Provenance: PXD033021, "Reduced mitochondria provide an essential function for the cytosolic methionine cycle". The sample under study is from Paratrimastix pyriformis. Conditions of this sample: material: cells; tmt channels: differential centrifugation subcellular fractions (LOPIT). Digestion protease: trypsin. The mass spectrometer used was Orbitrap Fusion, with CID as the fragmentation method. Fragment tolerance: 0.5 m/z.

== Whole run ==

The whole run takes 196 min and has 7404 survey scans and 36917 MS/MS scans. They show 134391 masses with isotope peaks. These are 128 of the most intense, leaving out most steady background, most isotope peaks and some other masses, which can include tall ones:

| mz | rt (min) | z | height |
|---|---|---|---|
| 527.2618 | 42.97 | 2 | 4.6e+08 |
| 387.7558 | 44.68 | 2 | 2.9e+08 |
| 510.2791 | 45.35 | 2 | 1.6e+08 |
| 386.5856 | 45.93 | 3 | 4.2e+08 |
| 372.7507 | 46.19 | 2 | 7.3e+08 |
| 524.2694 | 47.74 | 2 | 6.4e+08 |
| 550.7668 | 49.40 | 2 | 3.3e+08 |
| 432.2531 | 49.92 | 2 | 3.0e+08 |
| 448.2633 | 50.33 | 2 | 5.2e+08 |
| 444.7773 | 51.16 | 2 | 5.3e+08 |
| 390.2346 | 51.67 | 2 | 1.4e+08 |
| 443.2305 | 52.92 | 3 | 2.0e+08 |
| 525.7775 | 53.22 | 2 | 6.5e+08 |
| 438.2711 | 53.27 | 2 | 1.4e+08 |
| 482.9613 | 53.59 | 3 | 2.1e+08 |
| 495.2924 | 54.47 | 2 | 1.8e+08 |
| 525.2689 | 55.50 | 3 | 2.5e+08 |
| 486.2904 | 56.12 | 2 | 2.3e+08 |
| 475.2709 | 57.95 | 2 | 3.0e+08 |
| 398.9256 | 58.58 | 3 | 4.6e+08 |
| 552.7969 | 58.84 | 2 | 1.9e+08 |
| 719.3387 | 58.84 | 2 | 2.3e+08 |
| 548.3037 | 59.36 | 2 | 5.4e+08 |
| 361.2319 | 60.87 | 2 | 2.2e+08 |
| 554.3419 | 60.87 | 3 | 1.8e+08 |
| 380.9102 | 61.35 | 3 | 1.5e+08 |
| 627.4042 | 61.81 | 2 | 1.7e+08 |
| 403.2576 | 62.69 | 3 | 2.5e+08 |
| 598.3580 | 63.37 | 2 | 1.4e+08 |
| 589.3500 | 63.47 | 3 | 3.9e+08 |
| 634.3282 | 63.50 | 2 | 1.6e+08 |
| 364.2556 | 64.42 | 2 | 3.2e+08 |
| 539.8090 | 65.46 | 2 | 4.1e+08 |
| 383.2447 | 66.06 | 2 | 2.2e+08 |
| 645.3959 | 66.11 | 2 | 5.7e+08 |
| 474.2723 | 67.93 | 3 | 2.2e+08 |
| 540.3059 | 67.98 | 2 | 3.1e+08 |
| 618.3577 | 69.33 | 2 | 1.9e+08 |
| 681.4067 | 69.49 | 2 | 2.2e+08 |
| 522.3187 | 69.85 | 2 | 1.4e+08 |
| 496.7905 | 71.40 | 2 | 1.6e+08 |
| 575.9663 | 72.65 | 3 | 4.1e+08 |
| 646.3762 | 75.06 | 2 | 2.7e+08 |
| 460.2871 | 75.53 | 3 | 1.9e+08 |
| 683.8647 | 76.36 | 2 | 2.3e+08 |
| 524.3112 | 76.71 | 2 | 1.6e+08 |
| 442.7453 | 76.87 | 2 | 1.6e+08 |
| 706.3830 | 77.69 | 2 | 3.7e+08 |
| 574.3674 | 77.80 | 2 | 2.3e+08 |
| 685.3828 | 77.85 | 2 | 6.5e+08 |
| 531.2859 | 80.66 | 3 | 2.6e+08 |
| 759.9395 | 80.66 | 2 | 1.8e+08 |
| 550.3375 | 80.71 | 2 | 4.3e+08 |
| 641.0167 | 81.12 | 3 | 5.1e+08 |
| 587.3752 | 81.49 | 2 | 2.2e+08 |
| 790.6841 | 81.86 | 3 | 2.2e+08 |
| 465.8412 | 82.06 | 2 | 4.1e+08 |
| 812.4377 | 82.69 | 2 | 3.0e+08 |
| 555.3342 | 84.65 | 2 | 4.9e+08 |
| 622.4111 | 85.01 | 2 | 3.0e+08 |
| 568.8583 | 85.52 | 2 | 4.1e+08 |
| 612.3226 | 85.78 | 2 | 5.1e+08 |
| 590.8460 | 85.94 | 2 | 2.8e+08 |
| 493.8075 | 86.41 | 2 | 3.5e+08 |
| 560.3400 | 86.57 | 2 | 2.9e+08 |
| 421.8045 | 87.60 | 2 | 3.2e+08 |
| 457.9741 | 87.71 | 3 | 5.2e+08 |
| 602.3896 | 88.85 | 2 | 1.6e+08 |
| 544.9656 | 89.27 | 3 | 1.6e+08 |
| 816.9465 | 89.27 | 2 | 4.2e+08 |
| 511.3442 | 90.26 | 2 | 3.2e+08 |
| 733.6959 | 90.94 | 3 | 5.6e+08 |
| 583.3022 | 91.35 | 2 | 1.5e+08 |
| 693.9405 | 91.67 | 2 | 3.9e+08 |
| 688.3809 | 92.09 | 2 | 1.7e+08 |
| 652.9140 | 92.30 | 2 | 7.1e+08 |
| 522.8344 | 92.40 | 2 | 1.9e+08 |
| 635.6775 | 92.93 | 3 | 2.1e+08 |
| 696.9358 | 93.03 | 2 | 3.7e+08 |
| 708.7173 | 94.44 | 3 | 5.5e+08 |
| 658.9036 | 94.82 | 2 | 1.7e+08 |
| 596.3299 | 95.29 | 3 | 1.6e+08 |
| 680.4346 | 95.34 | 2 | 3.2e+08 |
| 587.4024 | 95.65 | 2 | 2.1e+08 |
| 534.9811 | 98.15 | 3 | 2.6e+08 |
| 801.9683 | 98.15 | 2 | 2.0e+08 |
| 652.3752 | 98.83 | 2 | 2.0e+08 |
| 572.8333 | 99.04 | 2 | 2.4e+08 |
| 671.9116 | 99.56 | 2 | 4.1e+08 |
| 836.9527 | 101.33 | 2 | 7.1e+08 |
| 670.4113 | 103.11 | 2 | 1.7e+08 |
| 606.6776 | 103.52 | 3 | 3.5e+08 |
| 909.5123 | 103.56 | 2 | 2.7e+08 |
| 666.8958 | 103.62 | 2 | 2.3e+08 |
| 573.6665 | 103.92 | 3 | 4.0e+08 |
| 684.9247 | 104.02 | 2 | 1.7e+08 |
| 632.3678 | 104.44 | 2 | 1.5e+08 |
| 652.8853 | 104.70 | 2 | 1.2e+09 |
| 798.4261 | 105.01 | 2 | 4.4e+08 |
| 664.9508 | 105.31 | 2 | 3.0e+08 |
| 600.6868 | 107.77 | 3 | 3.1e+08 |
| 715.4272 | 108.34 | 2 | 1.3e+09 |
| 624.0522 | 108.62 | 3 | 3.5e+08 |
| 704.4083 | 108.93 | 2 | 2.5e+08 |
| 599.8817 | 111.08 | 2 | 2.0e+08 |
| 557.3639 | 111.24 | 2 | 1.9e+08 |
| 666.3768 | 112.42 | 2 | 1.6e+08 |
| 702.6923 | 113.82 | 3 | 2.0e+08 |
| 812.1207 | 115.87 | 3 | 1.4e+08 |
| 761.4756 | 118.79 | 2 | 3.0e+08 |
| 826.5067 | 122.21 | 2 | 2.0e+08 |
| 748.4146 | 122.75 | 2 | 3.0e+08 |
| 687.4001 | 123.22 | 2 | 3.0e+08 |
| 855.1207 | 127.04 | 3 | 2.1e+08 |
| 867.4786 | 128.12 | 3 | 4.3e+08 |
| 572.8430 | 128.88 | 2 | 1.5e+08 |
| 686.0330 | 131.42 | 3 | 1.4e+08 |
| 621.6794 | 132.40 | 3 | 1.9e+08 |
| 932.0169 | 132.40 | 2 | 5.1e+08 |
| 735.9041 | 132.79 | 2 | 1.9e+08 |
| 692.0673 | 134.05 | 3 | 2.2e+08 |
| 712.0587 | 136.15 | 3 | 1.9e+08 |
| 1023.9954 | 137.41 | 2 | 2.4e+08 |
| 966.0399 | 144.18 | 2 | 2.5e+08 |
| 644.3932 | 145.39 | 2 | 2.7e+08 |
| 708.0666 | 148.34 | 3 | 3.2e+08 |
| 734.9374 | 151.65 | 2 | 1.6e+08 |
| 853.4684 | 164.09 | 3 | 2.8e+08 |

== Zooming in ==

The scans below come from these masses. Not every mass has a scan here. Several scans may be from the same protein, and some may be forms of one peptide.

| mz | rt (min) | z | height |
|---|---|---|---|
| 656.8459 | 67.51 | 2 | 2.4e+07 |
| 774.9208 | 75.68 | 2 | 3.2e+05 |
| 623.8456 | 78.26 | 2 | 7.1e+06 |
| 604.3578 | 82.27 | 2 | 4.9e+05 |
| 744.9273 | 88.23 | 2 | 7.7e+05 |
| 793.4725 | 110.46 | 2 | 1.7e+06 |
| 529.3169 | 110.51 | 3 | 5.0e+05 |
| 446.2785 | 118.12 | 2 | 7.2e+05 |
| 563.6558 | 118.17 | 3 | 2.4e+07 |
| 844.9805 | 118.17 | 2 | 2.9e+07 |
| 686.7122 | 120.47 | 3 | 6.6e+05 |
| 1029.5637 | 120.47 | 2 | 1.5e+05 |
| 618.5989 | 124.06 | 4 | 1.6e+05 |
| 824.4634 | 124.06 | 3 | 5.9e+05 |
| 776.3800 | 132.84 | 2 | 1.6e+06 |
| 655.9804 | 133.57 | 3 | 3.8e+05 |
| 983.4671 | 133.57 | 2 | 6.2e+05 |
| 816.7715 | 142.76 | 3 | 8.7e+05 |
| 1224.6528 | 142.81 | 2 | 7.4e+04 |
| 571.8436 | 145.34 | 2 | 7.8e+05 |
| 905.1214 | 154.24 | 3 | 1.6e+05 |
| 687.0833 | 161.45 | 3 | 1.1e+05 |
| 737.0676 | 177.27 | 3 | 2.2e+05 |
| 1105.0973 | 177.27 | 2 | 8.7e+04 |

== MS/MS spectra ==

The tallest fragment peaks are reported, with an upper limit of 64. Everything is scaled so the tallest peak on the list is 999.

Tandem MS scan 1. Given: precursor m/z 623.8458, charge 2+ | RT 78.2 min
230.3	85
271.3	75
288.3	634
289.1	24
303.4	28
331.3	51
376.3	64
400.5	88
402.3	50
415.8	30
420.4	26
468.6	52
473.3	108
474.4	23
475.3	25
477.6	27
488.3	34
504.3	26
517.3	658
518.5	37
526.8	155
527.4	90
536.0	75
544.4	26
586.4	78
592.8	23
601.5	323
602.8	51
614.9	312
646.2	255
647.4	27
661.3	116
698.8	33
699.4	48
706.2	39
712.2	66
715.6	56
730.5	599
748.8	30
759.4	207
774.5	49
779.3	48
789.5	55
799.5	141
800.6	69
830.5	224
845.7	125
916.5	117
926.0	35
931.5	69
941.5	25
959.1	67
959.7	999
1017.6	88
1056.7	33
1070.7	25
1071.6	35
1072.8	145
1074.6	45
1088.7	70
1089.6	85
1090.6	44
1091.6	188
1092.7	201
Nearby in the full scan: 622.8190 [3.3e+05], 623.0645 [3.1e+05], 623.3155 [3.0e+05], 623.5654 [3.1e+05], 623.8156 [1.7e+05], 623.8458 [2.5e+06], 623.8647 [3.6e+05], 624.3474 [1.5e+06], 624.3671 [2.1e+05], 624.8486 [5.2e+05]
Annotation: 288.3 y_2 +LR; 488.3 y_4 +AE; 601.5 y_5 +I; 730.5 y_6 +E; 845.7 y_7 +D; 916.5 y_8 +A; 331.3 b_1 +(tmt)-T; 402.3 b_2 +A; 517.3 b_3 +D; 646.2 b_4 +E; 759.4 b_5 +I; 830.5 b_6 +A; 959.7 b_7 +E; 1072.8 b_8 +L; 271.3 y_2-NH3; 941.5 b_7-H2O; 303.4 a_1; 931.5 a_7; 614.9 precursor-H2O²⁺; 647.4 b_4 M+1
Top candidate: (tmt)-TADEIAELR
How sure: 99%

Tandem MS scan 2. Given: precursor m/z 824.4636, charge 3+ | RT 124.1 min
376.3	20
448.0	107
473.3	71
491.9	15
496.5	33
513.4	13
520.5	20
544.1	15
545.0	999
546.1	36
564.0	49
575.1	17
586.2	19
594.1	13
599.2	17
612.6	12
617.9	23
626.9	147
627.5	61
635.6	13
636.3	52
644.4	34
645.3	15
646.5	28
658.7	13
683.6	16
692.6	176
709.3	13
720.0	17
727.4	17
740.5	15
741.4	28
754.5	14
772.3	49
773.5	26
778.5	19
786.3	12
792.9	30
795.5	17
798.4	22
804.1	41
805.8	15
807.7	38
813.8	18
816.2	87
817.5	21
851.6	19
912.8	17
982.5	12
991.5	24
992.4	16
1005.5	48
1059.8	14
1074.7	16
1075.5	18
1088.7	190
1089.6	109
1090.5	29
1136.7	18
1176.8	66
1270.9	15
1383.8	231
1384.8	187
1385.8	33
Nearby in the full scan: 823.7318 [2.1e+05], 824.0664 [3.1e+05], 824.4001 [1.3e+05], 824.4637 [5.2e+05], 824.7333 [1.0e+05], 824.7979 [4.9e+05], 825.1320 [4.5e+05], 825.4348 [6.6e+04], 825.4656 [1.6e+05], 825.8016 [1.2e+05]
Annotation: 448.0 y_6²⁺; 496.5 y_7²⁺ +P; 1088.7 y_8 +P; 545.0 y_8²⁺; 473.3 b_3 +(tmt)-DGA; 772.3 b_6 +APM; 564.0 b_10²⁺; 1383.8 b_13 +SGL; 692.6 b_13²⁺; 626.9 b_12-H2O²⁺; 1089.6 y_8 M+1; 1384.8 b_13 M+1
Top candidate: (tmt)-DGAAPMPLGSSGLPPPPNPIK(tmt)
How sure: 99%

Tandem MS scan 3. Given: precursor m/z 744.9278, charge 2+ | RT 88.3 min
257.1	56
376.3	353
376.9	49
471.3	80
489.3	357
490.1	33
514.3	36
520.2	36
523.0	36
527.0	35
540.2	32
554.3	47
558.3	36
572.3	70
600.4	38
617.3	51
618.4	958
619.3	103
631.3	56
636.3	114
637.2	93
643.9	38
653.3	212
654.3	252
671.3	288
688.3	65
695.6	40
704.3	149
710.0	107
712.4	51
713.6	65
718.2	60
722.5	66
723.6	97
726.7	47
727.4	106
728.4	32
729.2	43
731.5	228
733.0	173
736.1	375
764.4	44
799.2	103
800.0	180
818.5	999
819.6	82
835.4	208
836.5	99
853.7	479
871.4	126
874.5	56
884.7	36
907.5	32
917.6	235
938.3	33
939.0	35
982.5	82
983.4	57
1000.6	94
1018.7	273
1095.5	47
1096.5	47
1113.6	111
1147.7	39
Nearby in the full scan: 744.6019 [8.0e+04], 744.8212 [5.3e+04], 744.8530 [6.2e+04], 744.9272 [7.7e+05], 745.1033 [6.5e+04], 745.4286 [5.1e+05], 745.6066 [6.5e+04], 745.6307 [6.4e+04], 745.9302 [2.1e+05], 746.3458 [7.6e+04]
Annotation: 376.3 y_1 +K(tmt); 489.3 y_2 +L; 618.4 y_3 +E; 731.5 y_4 +I; 818.5 y_5 +S; 917.6 y_6 +V; 1018.7 y_7 +T; 1147.7 y_8 +E; 631.3 y_9²⁺ +N; 688.3 y_10²⁺ +N; 572.3 b_5; 671.3 b_6 +V; 871.4 b_8 +SI; 1113.6 b_10 +EL; 600.4 y_3-H2O; 554.3 b_5-H2O; 653.3 b_6-H2O; 654.3 b_6-NH3; 982.5 b_9-H2O; 1095.5 b_10-H2O; 1096.5 b_10-NH3; 471.3 b_4 or y_2-H2O; 1000.6 y_7-H2O or b_9; 736.1 precursor-H2O²⁺; 490.1 y_2 M+1; 619.3 y_3 M+1; 819.6 y_5 M+1
Top candidate: LNNETVSIELK(tmt)
How sure: 99%

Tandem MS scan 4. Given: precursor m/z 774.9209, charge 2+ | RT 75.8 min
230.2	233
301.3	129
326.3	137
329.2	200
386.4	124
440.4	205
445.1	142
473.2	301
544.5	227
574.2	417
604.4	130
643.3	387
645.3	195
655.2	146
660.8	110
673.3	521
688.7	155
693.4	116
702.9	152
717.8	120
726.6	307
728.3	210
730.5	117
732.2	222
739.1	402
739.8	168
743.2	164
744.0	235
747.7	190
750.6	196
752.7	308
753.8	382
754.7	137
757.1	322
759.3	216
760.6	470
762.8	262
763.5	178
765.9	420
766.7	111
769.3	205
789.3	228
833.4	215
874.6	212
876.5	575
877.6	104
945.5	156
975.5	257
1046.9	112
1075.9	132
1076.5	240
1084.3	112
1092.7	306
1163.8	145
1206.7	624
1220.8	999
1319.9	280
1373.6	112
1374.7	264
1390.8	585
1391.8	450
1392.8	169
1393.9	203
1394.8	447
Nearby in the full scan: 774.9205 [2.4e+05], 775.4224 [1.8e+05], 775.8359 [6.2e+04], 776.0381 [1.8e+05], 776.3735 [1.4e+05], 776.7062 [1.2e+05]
Annotation: 604.4 y_5; 732.2 y_7 +GA; 789.3 y_8 +G; 876.5 y_9 +S; 975.5 y_10 +V; 1076.5 y_11 +T; 1220.8 y_13 +GS; 329.2 b_1 +(tmt)-V; 386.4 b_2 +G; 473.2 b_3 +S; 574.2 b_4 +T; 673.3 b_5 +V; 760.6 b_6 +S; 874.6 b_8 +GG; 945.5 b_9 +A; 1092.7 b_10 +F; 1206.7 b_11 +N; 1374.7 b_13 +PA; 301.3 a_1; 445.1 a_3; 645.3 a_5; 765.9 precursor-H2O²⁺; 877.6 y_9 M+1
Top candidate: (tmt)-VGSTVSGGAFNPAR
How sure: 99%

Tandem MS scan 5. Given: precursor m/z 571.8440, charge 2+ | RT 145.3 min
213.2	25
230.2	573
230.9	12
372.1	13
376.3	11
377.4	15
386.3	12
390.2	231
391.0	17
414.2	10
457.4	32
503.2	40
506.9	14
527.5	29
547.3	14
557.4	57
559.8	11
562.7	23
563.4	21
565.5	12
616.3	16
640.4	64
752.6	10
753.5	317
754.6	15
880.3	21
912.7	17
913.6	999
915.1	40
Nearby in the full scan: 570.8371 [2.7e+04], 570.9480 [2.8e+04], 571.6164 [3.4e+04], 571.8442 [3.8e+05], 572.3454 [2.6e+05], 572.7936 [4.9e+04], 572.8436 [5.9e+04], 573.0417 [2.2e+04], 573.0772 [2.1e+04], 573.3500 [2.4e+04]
Annotation: nothing assigned
Top candidate: none found

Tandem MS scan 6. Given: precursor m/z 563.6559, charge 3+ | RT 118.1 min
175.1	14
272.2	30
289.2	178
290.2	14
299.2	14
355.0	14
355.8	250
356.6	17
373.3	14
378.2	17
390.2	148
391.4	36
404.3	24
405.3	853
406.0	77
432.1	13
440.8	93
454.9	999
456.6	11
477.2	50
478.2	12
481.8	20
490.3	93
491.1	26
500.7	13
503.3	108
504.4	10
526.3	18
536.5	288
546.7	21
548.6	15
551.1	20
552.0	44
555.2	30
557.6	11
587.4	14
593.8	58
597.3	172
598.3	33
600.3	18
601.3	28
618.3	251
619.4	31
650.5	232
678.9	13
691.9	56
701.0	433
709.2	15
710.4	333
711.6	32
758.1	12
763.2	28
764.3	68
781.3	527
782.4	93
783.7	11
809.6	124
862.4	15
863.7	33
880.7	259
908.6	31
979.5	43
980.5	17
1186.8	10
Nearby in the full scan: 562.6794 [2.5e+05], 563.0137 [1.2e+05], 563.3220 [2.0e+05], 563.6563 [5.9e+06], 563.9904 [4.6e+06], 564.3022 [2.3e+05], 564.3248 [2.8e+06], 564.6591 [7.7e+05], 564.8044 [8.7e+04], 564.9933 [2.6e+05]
Annotation: 289.2 y_2 +NR; 390.2 y_3 +T; 503.3 y_4 +I; 618.3 y_5 +D; 781.3 y_6 +Y; 880.7 y_7 +V; 440.8 y_7²⁺; 979.5 y_8 +V; 490.3 y_8²⁺; 546.7 y_9²⁺ +I; 597.3 b_5; 710.4 b_6 +I; 355.8 b_6²⁺; 809.6 b_7 +V; 405.3 b_7²⁺; 908.6 b_8 +V; 454.9 b_8²⁺; 536.5 b_9²⁺ +Y; 593.8 b_10²⁺ +D; 650.5 b_11²⁺ +I; 701.0 b_12²⁺ +T; 272.2 y_2-NH3; 601.3 y_5-NH3; 763.2 y_6-H2O; 764.3 y_6-NH3; 691.9 b_12-H2O²⁺; 504.4 y_4 M+1; 598.3 b_5 M+1; 619.4 y_5 M+1; 782.4 y_6 M+1; 980.5 y_8 M+1
Top candidate: (tmt)-GAPAAIVVYDITNR
How sure: 99%

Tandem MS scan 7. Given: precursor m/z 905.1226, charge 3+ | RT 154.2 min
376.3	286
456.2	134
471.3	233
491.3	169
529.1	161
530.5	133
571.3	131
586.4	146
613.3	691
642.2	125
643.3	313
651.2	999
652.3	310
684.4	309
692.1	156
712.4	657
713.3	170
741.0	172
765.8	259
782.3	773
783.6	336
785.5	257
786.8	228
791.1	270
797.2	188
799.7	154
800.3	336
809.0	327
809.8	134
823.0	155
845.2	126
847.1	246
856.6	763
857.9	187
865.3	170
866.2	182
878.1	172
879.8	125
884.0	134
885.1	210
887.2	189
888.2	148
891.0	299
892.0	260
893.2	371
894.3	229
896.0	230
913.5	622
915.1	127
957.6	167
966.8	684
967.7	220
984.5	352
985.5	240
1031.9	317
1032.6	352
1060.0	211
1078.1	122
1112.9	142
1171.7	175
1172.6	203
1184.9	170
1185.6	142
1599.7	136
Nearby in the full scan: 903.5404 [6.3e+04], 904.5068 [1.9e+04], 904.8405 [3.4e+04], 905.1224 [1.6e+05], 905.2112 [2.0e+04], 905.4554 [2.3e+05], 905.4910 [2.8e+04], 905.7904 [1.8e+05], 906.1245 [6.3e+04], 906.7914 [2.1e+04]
Annotation: 376.3 y_1 +K(tmt); 491.3 y_2 +D; 651.2 y_3 +C(cam); 782.3 y_4 +M; 913.5 y_5 +M; 984.5 y_6 +A; 456.2 b_2 +(tmt)-II; 571.3 b_3 +D; 684.4 b_4 +L; 785.5 b_5 +T; 1171.7 b_9; 643.3 b_10²⁺ +N; 809.0 b_13²⁺ +DES; 865.3 b_14²⁺ +L; 966.8 b_16²⁺ +AM; 1031.9 b_17²⁺ +M; 957.6 b_16-H2O²⁺; 856.6 b_14-H2O²⁺ or y_13²⁺; 652.3 y_3 M+1; 985.5 y_6 M+1
Top candidate: (tmt)-IIDLTDTGLNDESLAMMC(cam)DK(tmt)
How sure: 99%

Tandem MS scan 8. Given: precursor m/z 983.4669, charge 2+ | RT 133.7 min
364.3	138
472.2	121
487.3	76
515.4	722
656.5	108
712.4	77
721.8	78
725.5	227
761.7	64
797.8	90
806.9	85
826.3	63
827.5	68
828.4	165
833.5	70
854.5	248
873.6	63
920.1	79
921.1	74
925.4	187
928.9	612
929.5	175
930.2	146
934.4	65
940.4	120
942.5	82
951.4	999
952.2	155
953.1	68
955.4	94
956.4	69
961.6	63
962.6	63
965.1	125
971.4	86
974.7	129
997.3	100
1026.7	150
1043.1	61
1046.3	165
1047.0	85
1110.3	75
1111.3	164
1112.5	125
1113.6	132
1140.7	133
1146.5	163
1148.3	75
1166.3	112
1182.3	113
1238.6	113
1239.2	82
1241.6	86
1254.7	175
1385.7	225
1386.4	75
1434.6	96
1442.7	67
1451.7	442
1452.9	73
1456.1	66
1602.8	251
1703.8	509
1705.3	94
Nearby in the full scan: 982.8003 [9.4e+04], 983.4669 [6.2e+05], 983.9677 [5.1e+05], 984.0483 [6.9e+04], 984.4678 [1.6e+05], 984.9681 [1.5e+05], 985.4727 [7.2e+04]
Annotation: 364.3 y_3 +TPF; 712.4 y_6 +MGC(cam); 826.3 y_7 +N; 940.4 y_8 +N; 1112.5 y_10 +AT; 1241.6 y_11 +E; 1451.7 y_13 +PL; 515.4 b_3 +(tmt)-EGV; 725.5 b_5 +PL; 854.5 b_6 +E; 925.4 b_7 +A; 1026.7 b_8 +T; 1140.7 b_9 +N; 1254.7 b_10 +N; 1385.7 b_11 +M; 1442.7 b_12 +G; 1602.8 b_13 +C(cam); 1703.8 b_14 +T; 1434.6 y_13-NH3; 487.3 a_3; 974.7 precursor-H2O²⁺; 1452.9 y_13 M+1
Top candidate: (tmt)-EGVPLEATNNMGC(cam)TPF
How sure: 99%

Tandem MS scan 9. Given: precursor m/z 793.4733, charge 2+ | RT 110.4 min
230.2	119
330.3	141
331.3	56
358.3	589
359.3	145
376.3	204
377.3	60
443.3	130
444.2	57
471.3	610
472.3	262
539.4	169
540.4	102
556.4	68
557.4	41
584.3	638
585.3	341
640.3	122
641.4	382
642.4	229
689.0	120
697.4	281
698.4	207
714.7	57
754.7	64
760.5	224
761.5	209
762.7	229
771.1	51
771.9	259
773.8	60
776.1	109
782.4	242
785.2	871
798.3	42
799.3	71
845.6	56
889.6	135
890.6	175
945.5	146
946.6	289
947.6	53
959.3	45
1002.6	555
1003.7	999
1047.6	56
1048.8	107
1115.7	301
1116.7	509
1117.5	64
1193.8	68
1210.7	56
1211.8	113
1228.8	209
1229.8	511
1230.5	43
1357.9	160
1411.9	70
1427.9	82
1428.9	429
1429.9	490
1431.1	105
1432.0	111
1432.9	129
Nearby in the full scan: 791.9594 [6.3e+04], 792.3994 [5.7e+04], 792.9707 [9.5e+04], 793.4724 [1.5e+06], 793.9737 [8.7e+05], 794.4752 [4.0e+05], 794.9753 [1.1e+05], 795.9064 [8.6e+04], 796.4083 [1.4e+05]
Annotation: 376.3 y_1 +K(tmt); 539.4 y_2 +Y; 640.3 y_3 +T; 697.4 y_4 +G; 798.3 y_5 +T; 945.5 y_6 +F; 1002.6 y_7 +G; 1115.7 y_8 +L; 1228.8 y_9 +L; 358.3 b_1 +(tmt)-Q; 471.3 b_2 +L; 584.3 b_3 +L; 641.4 b_4 +G; 889.6 b_6 +FT; 946.6 b_7 +G; 1047.6 b_8 +T; 1211.8 y_9-NH3; 1193.8 b_9-NH3; 330.3 a_1; 443.3 a_2; 556.4 a_3; 760.5 a_5; 377.3 y_1 M+1; 472.3 b_2 M+1; 947.6 b_7 M+1
Top candidate: (tmt)-QLLGFTGTYK(tmt)
How sure: 99%

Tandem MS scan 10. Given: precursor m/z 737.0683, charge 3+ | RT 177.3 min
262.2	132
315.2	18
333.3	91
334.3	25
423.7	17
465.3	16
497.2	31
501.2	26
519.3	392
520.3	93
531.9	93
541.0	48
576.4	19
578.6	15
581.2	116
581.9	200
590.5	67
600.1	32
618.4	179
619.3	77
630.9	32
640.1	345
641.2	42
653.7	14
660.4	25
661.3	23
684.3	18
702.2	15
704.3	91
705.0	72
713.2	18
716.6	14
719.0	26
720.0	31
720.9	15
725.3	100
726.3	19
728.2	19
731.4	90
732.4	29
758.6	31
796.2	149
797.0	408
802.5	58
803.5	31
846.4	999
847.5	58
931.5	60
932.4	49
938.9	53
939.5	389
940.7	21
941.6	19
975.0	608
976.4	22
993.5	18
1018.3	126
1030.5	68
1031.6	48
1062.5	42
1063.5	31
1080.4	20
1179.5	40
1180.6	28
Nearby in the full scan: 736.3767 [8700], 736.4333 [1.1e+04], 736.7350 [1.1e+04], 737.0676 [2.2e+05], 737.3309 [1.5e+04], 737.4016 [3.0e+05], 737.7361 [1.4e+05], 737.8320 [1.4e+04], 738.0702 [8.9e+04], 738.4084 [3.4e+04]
Annotation: 262.2 y_2 +SR; 333.3 y_3 +A; 519.3 y_4 +W; 618.4 y_5 +V; 802.5 y_7 +AL; 931.5 y_8 +E; 1030.5 y_9 +V; 660.4 b_4; 993.5 b_7 +ADF; 1179.5 b_9 +SV; 590.5 b_9²⁺; 640.1 b_10²⁺ +V; 704.3 b_11²⁺ +E; 796.2 b_13²⁺ +AL; 975.0 b_16²⁺ +VWA; 1018.3 b_17²⁺ +S; 630.9 b_10-H2O²⁺; 731.4 y_6 or b_5; 846.4 b_14²⁺ or b_6; 520.3 y_4 M+1; 619.3 y_5 M+1; 803.5 y_7 M+1; 1031.6 y_9 M+1; 1180.6 b_9 M+1
Top candidate: (tmt)-YAPVADFSVVEALVWASR
How sure: 99%

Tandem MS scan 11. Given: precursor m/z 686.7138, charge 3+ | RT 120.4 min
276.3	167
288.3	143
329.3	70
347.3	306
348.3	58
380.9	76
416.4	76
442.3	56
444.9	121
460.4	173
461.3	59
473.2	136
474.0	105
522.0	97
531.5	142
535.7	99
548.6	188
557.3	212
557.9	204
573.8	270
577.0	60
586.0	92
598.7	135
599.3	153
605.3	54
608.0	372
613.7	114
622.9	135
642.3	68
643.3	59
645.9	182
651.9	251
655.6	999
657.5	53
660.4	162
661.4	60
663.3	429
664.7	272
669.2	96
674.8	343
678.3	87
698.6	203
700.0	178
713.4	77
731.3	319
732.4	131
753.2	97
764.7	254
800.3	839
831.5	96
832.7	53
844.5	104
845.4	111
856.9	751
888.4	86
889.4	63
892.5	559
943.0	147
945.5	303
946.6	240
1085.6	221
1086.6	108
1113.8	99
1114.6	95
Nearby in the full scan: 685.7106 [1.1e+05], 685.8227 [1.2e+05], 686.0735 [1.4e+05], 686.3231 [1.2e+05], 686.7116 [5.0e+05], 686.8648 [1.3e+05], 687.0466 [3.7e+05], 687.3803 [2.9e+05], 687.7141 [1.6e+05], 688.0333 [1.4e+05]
Annotation: 276.3 y_2 +TR; 347.3 y_3 +A; 460.4 y_4 +L; 531.5 y_5 +A; 660.4 y_6 +E; 731.3 y_7 +A; 844.5 y_8 +L; 586.0 y_12²⁺; 698.6 y_15²⁺ +PAG; 663.3 b_5; 380.9 b_6²⁺ +P; 831.5 b_7 +A; 416.4 b_7²⁺; 888.4 b_8 +G; 522.0 b_10²⁺ +GP; 608.0 b_12²⁺ +AT; 664.7 b_13²⁺ +L; 700.0 b_14²⁺ +A; 764.7 b_15²⁺ +E; 800.3 b_16²⁺ +A; 856.9 b_17²⁺ +L; 943.0 b_19²⁺ +AT; 329.3 y_3-H2O; 442.3 y_4-H2O; 642.3 y_6-H2O; 713.4 y_7-H2O; 577.0 y_12-H2O²⁺; 605.3 y_13-H2O²⁺; 655.6 b_13-H2O²⁺; 557.3 b_11²⁺ or y_11²⁺; 945.5 y_9 or b_9; 1113.8 y_11 or b_11; 461.3 y_4 M+1; 661.4 y_6 M+1; 732.4 y_7 M+1; 832.7 b_7 M+1; 889.4 b_8 M+1
Top candidate: (tmt)-YAAGAPAGGPATLAEALATR
How sure: 99%

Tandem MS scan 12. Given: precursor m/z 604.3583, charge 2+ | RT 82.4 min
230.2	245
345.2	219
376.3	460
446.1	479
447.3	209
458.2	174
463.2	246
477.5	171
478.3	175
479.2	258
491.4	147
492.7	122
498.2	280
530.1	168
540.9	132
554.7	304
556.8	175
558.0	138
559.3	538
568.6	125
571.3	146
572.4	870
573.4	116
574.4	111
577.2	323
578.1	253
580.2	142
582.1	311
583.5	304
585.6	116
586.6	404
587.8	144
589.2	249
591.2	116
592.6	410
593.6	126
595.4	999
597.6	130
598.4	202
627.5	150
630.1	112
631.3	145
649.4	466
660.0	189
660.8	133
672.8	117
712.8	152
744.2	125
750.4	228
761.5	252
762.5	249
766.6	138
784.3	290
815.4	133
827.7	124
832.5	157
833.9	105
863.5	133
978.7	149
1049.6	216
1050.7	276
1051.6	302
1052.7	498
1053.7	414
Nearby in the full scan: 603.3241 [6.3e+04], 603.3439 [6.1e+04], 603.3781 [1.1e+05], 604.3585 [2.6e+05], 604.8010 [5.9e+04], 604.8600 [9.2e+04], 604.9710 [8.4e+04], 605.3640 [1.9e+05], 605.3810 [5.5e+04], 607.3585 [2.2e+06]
Annotation: 376.3 y_1 +K(tmt); 649.4 y_4 +AMA; 750.4 y_5 +T; 863.5 y_6 +L; 345.2 b_1 +(tmt)-D; 458.2 b_2 +L; 559.3 b_3 +T; 761.5 b_5 +AM; 832.5 b_6 +A; 595.4 precursor-H2O²⁺
Top candidate: (tmt)-DLTAMAK(tmt)
How sure: 99%

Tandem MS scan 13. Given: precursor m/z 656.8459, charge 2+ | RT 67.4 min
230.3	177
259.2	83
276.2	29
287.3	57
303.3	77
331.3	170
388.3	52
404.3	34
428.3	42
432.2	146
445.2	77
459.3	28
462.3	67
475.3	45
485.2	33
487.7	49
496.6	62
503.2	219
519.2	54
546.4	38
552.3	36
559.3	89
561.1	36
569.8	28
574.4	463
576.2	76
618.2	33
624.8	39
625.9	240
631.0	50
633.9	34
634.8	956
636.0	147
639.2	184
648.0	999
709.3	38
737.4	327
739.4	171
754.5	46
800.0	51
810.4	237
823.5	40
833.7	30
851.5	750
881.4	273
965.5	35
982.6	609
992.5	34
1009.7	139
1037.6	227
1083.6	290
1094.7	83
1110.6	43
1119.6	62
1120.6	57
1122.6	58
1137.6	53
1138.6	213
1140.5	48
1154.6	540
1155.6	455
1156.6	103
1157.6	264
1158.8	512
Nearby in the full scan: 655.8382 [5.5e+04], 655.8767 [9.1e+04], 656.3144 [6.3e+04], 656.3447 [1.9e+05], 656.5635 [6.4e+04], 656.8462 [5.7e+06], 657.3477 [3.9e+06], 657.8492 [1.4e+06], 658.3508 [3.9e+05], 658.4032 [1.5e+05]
Annotation: 276.2 y_2 +TR; 462.3 y_3 +W; 739.4 y_5 +YN; 810.4 y_6 +A; 881.4 y_7 +A; 982.6 y_8 +T; 331.3 b_1 +(tmt)-T; 432.2 b_2 +T; 503.2 b_3 +A; 574.4 b_4 +A; 737.4 b_5 +Y; 851.5 b_6 +N; 1037.6 b_7 +W; 1138.6 b_8 +T; 259.2 y_2-NH3; 445.2 y_3-NH3; 559.3 y_4-NH3; 965.5 y_8-NH3; 303.3 a_1; 404.3 a_2; 475.3 a_3; 546.4 a_4; 823.5 a_6; 1110.6 a_8; 648.0 precursor-H2O²⁺
Top candidate: (tmt)-TTAAYNWTR
How sure: 99%

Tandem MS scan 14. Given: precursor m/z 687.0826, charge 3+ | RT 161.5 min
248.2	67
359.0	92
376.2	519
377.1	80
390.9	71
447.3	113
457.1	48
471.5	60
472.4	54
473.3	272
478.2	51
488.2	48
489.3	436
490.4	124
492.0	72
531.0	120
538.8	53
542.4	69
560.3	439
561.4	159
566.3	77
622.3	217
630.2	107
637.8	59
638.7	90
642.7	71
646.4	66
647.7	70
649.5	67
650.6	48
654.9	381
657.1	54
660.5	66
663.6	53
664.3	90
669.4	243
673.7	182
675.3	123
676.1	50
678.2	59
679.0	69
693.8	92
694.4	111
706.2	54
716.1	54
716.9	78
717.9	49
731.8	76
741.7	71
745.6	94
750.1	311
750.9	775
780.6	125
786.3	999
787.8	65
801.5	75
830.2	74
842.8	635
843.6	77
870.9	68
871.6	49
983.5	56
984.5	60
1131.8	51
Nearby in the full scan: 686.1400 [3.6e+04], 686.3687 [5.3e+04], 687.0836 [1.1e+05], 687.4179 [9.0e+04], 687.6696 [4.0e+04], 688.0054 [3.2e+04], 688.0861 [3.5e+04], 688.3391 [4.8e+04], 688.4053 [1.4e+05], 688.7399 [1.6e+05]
Annotation: 376.2 y_1 +K(tmt); 489.3 y_2 +I; 560.3 y_3 +A; 673.7 y_4 +I; 801.5 y_5 +Q; 538.8 y_7²⁺ +FQ; 457.1 b_2 +(tmt)-NI; 983.5 b_7; 630.2 b_9²⁺ +FQ; 693.8 b_10²⁺ +Q; 750.9 b_11²⁺ +I; 786.3 b_12²⁺ +A; 842.8 b_13²⁺ +I; 542.4 y_3-H2O; 377.1 y_1 M+1; 490.4 y_2 M+1; 561.4 y_3 M+1
Top candidate: (tmt)-NINVAELFQQIAIK(tmt)
How sure: 99%

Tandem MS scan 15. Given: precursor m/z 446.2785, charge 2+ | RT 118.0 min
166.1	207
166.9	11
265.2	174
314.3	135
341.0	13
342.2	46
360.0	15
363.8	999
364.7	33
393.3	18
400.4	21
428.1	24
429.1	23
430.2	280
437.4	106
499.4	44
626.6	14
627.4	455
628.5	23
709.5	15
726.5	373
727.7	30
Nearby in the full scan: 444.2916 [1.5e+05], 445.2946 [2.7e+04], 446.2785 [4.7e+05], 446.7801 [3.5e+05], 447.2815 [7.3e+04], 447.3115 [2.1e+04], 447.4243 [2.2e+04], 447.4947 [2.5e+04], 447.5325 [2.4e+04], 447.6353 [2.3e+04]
Annotation: nothing assigned
Top candidate: not identified

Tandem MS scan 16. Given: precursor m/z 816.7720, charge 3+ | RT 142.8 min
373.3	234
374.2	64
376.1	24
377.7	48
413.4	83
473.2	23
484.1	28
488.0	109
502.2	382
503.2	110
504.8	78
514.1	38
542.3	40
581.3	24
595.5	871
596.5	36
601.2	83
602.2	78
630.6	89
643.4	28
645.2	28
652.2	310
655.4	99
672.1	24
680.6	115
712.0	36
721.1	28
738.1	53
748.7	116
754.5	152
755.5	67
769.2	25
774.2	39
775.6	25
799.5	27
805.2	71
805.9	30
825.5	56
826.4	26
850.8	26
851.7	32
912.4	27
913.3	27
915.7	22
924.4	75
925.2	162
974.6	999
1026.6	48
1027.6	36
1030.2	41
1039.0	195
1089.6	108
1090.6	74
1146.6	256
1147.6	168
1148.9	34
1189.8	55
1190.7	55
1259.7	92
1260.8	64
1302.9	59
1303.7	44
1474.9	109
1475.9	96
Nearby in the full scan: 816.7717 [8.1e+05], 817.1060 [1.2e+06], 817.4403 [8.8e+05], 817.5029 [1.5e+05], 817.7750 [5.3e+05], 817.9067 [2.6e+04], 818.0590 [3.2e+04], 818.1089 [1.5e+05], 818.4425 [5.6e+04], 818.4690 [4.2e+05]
Annotation: 373.3 y_3 +PTR; 502.2 y_4 +E; 601.2 y_5 +V; 748.7 y_6 +F; 974.6 y_8 +PE; 488.0 y_8²⁺; 1089.6 y_9 +D; 1146.6 y_10 +G; 1259.7 y_11 +I; 630.6 y_11²⁺; 712.0 y_12²⁺ +Y; 542.3 b_4; 655.4 b_5 +L; 754.5 b_6 +V; 825.5 b_7 +A; 413.4 b_7²⁺; 1026.6 b_9 +SN; 1189.8 b_10 +Y; 595.5 b_10²⁺; 1302.9 b_11 +I; 652.2 b_11²⁺; 680.6 b_12²⁺ +G; 1474.9 b_13 +D; 738.1 b_13²⁺; 1039.0 b_18²⁺; 374.2 y_3 M+1; 503.2 y_4 M+1; 755.5 b_6 M+1; 826.4 b_7 M+1; 1027.6 b_9 M+1; 1090.6 y_9 M+1; 1147.6 y_10 M+1; 1260.8 y_11 M+1; 1303.7 b_11 M+1; 1475.9 b_13 M+1
Top candidate: (tmt)-AGALLVASNYIGDPEFVEPTR
How sure: 99%

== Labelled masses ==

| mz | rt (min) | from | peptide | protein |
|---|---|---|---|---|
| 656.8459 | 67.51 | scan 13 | (tmt)-TTAAYNWTR | MIP plasma membrane transporter (A0ABQ8UVS4) |
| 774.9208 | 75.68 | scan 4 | (tmt)-VGSTVSGGAFNPAR | MIP plasma membrane transporter (A0ABQ8UVS4) |
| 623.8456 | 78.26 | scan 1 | (tmt)-TADEIAELR | Small nuclear ribonucleoprotein Sm D1 (A0ABQ8UAQ5) |
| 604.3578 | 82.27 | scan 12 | (tmt)-DLTAMAK(tmt) | Small nuclear ribonucleoprotein Sm D1 (A0ABQ8UAQ5) |
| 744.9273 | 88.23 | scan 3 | LNNETVSIELK(tmt) | Small nuclear ribonucleoprotein Sm D1 (A0ABQ8UAQ5) |
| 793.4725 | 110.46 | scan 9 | (tmt)-QLLGFTGTYK(tmt) | Purine nucleoside phosphorylase DeoD-type (A0ABQ8UCD8) |
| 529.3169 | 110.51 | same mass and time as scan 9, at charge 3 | (tmt)-QLLGFTGTYK(tmt) | Purine nucleoside phosphorylase DeoD-type (A0ABQ8UCD8) |
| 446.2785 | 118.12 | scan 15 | no label | - |
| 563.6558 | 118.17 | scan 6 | (tmt)-GAPAAIVVYDITNR | Ras-related protein Rab-5C (A0ABQ8UWB4) |
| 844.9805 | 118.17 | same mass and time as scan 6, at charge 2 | (tmt)-GAPAAIVVYDITNR | Ras-related protein Rab-5C (A0ABQ8UWB4) |
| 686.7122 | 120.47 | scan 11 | (tmt)-YAAGAPAGGPATLAEALATR | B30.2/SPRY domain-containing protein (A0ABQ8UBA0) |
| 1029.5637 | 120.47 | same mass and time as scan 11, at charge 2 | (tmt)-YAAGAPAGGPATLAEALATR | B30.2/SPRY domain-containing protein (A0ABQ8UBA0) |
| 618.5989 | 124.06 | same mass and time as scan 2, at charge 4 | (tmt)-DGAAPMPLGSSGLPPPPNPIK(tmt) | MIP plasma membrane transporter (A0ABQ8UVS4) |
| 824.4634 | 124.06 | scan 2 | (tmt)-DGAAPMPLGSSGLPPPPNPIK(tmt) | MIP plasma membrane transporter (A0ABQ8UVS4) |
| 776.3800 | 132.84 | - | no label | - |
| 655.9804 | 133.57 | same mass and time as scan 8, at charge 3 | (tmt)-EGVPLEATNNMGC(cam)TPF | B30.2/SPRY domain-containing protein (A0ABQ8UBA0) |
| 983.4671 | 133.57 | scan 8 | (tmt)-EGVPLEATNNMGC(cam)TPF | B30.2/SPRY domain-containing protein (A0ABQ8UBA0) |
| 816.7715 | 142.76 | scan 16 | (tmt)-AGALLVASNYIGDPEFVEPTR | Purine nucleoside phosphorylase DeoD-type (A0ABQ8UCD8) |
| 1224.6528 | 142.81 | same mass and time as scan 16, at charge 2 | (tmt)-AGALLVASNYIGDPEFVEPTR | Purine nucleoside phosphorylase DeoD-type (A0ABQ8UCD8) |
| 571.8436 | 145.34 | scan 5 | no label | - |
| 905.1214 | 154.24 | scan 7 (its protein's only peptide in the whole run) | (tmt)-IIDLTDTGLNDESLAMMC(cam)DK(tmt) | Uncharacterized protein (A0ABQ8UP40) (rests on one peptide) |
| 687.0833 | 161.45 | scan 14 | (tmt)-NINVAELFQQIAIK(tmt) | Ras-related protein Rab-5C (A0ABQ8UWB4) |
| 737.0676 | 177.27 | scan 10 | (tmt)-YAPVADFSVVEALVWASR | Purine nucleoside phosphorylase DeoD-type (A0ABQ8UCD8) |
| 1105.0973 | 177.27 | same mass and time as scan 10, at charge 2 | (tmt)-YAPVADFSVVEALVWASR | Purine nucleoside phosphorylase DeoD-type (A0ABQ8UCD8) |

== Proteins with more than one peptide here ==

- Scans 1, 3 and 12: 3 peptides of Small nuclear ribonucleoprotein Sm D1 (PAPYR_10527, A0ABQ8UAQ5). These scans cover residues 59-67, 184-190 and 268-278 of its 389 residues.
- Scans 2, 4 and 13: 3 peptides of MIP plasma membrane transporter (PAPYR_2035, A0ABQ8UVS4). These scans cover residues 20-28, 197-217 and 250-263 of its 320 residues.
- Scans 6 and 14: 2 peptides of Ras-related protein Rab-5C (PAPYR_1535, A0ABQ8UWB4). These scans cover residues 80-93 and 153-166 of its 196 residues.
- Scans 8 and 11: 2 peptides of B30.2/SPRY domain-containing protein (PAPYR_9781, A0ABQ8UBA0). These scans cover residues 810-829 and 859-874 of its 946 residues.
- Scans 9, 10 and 16: 3 peptides of Purine nucleoside phosphorylase DeoD-type (PAPYR_8343, A0ABQ8UCD8). These scans cover residues 58-67, 138-155 and 210-230 of its 251 residues.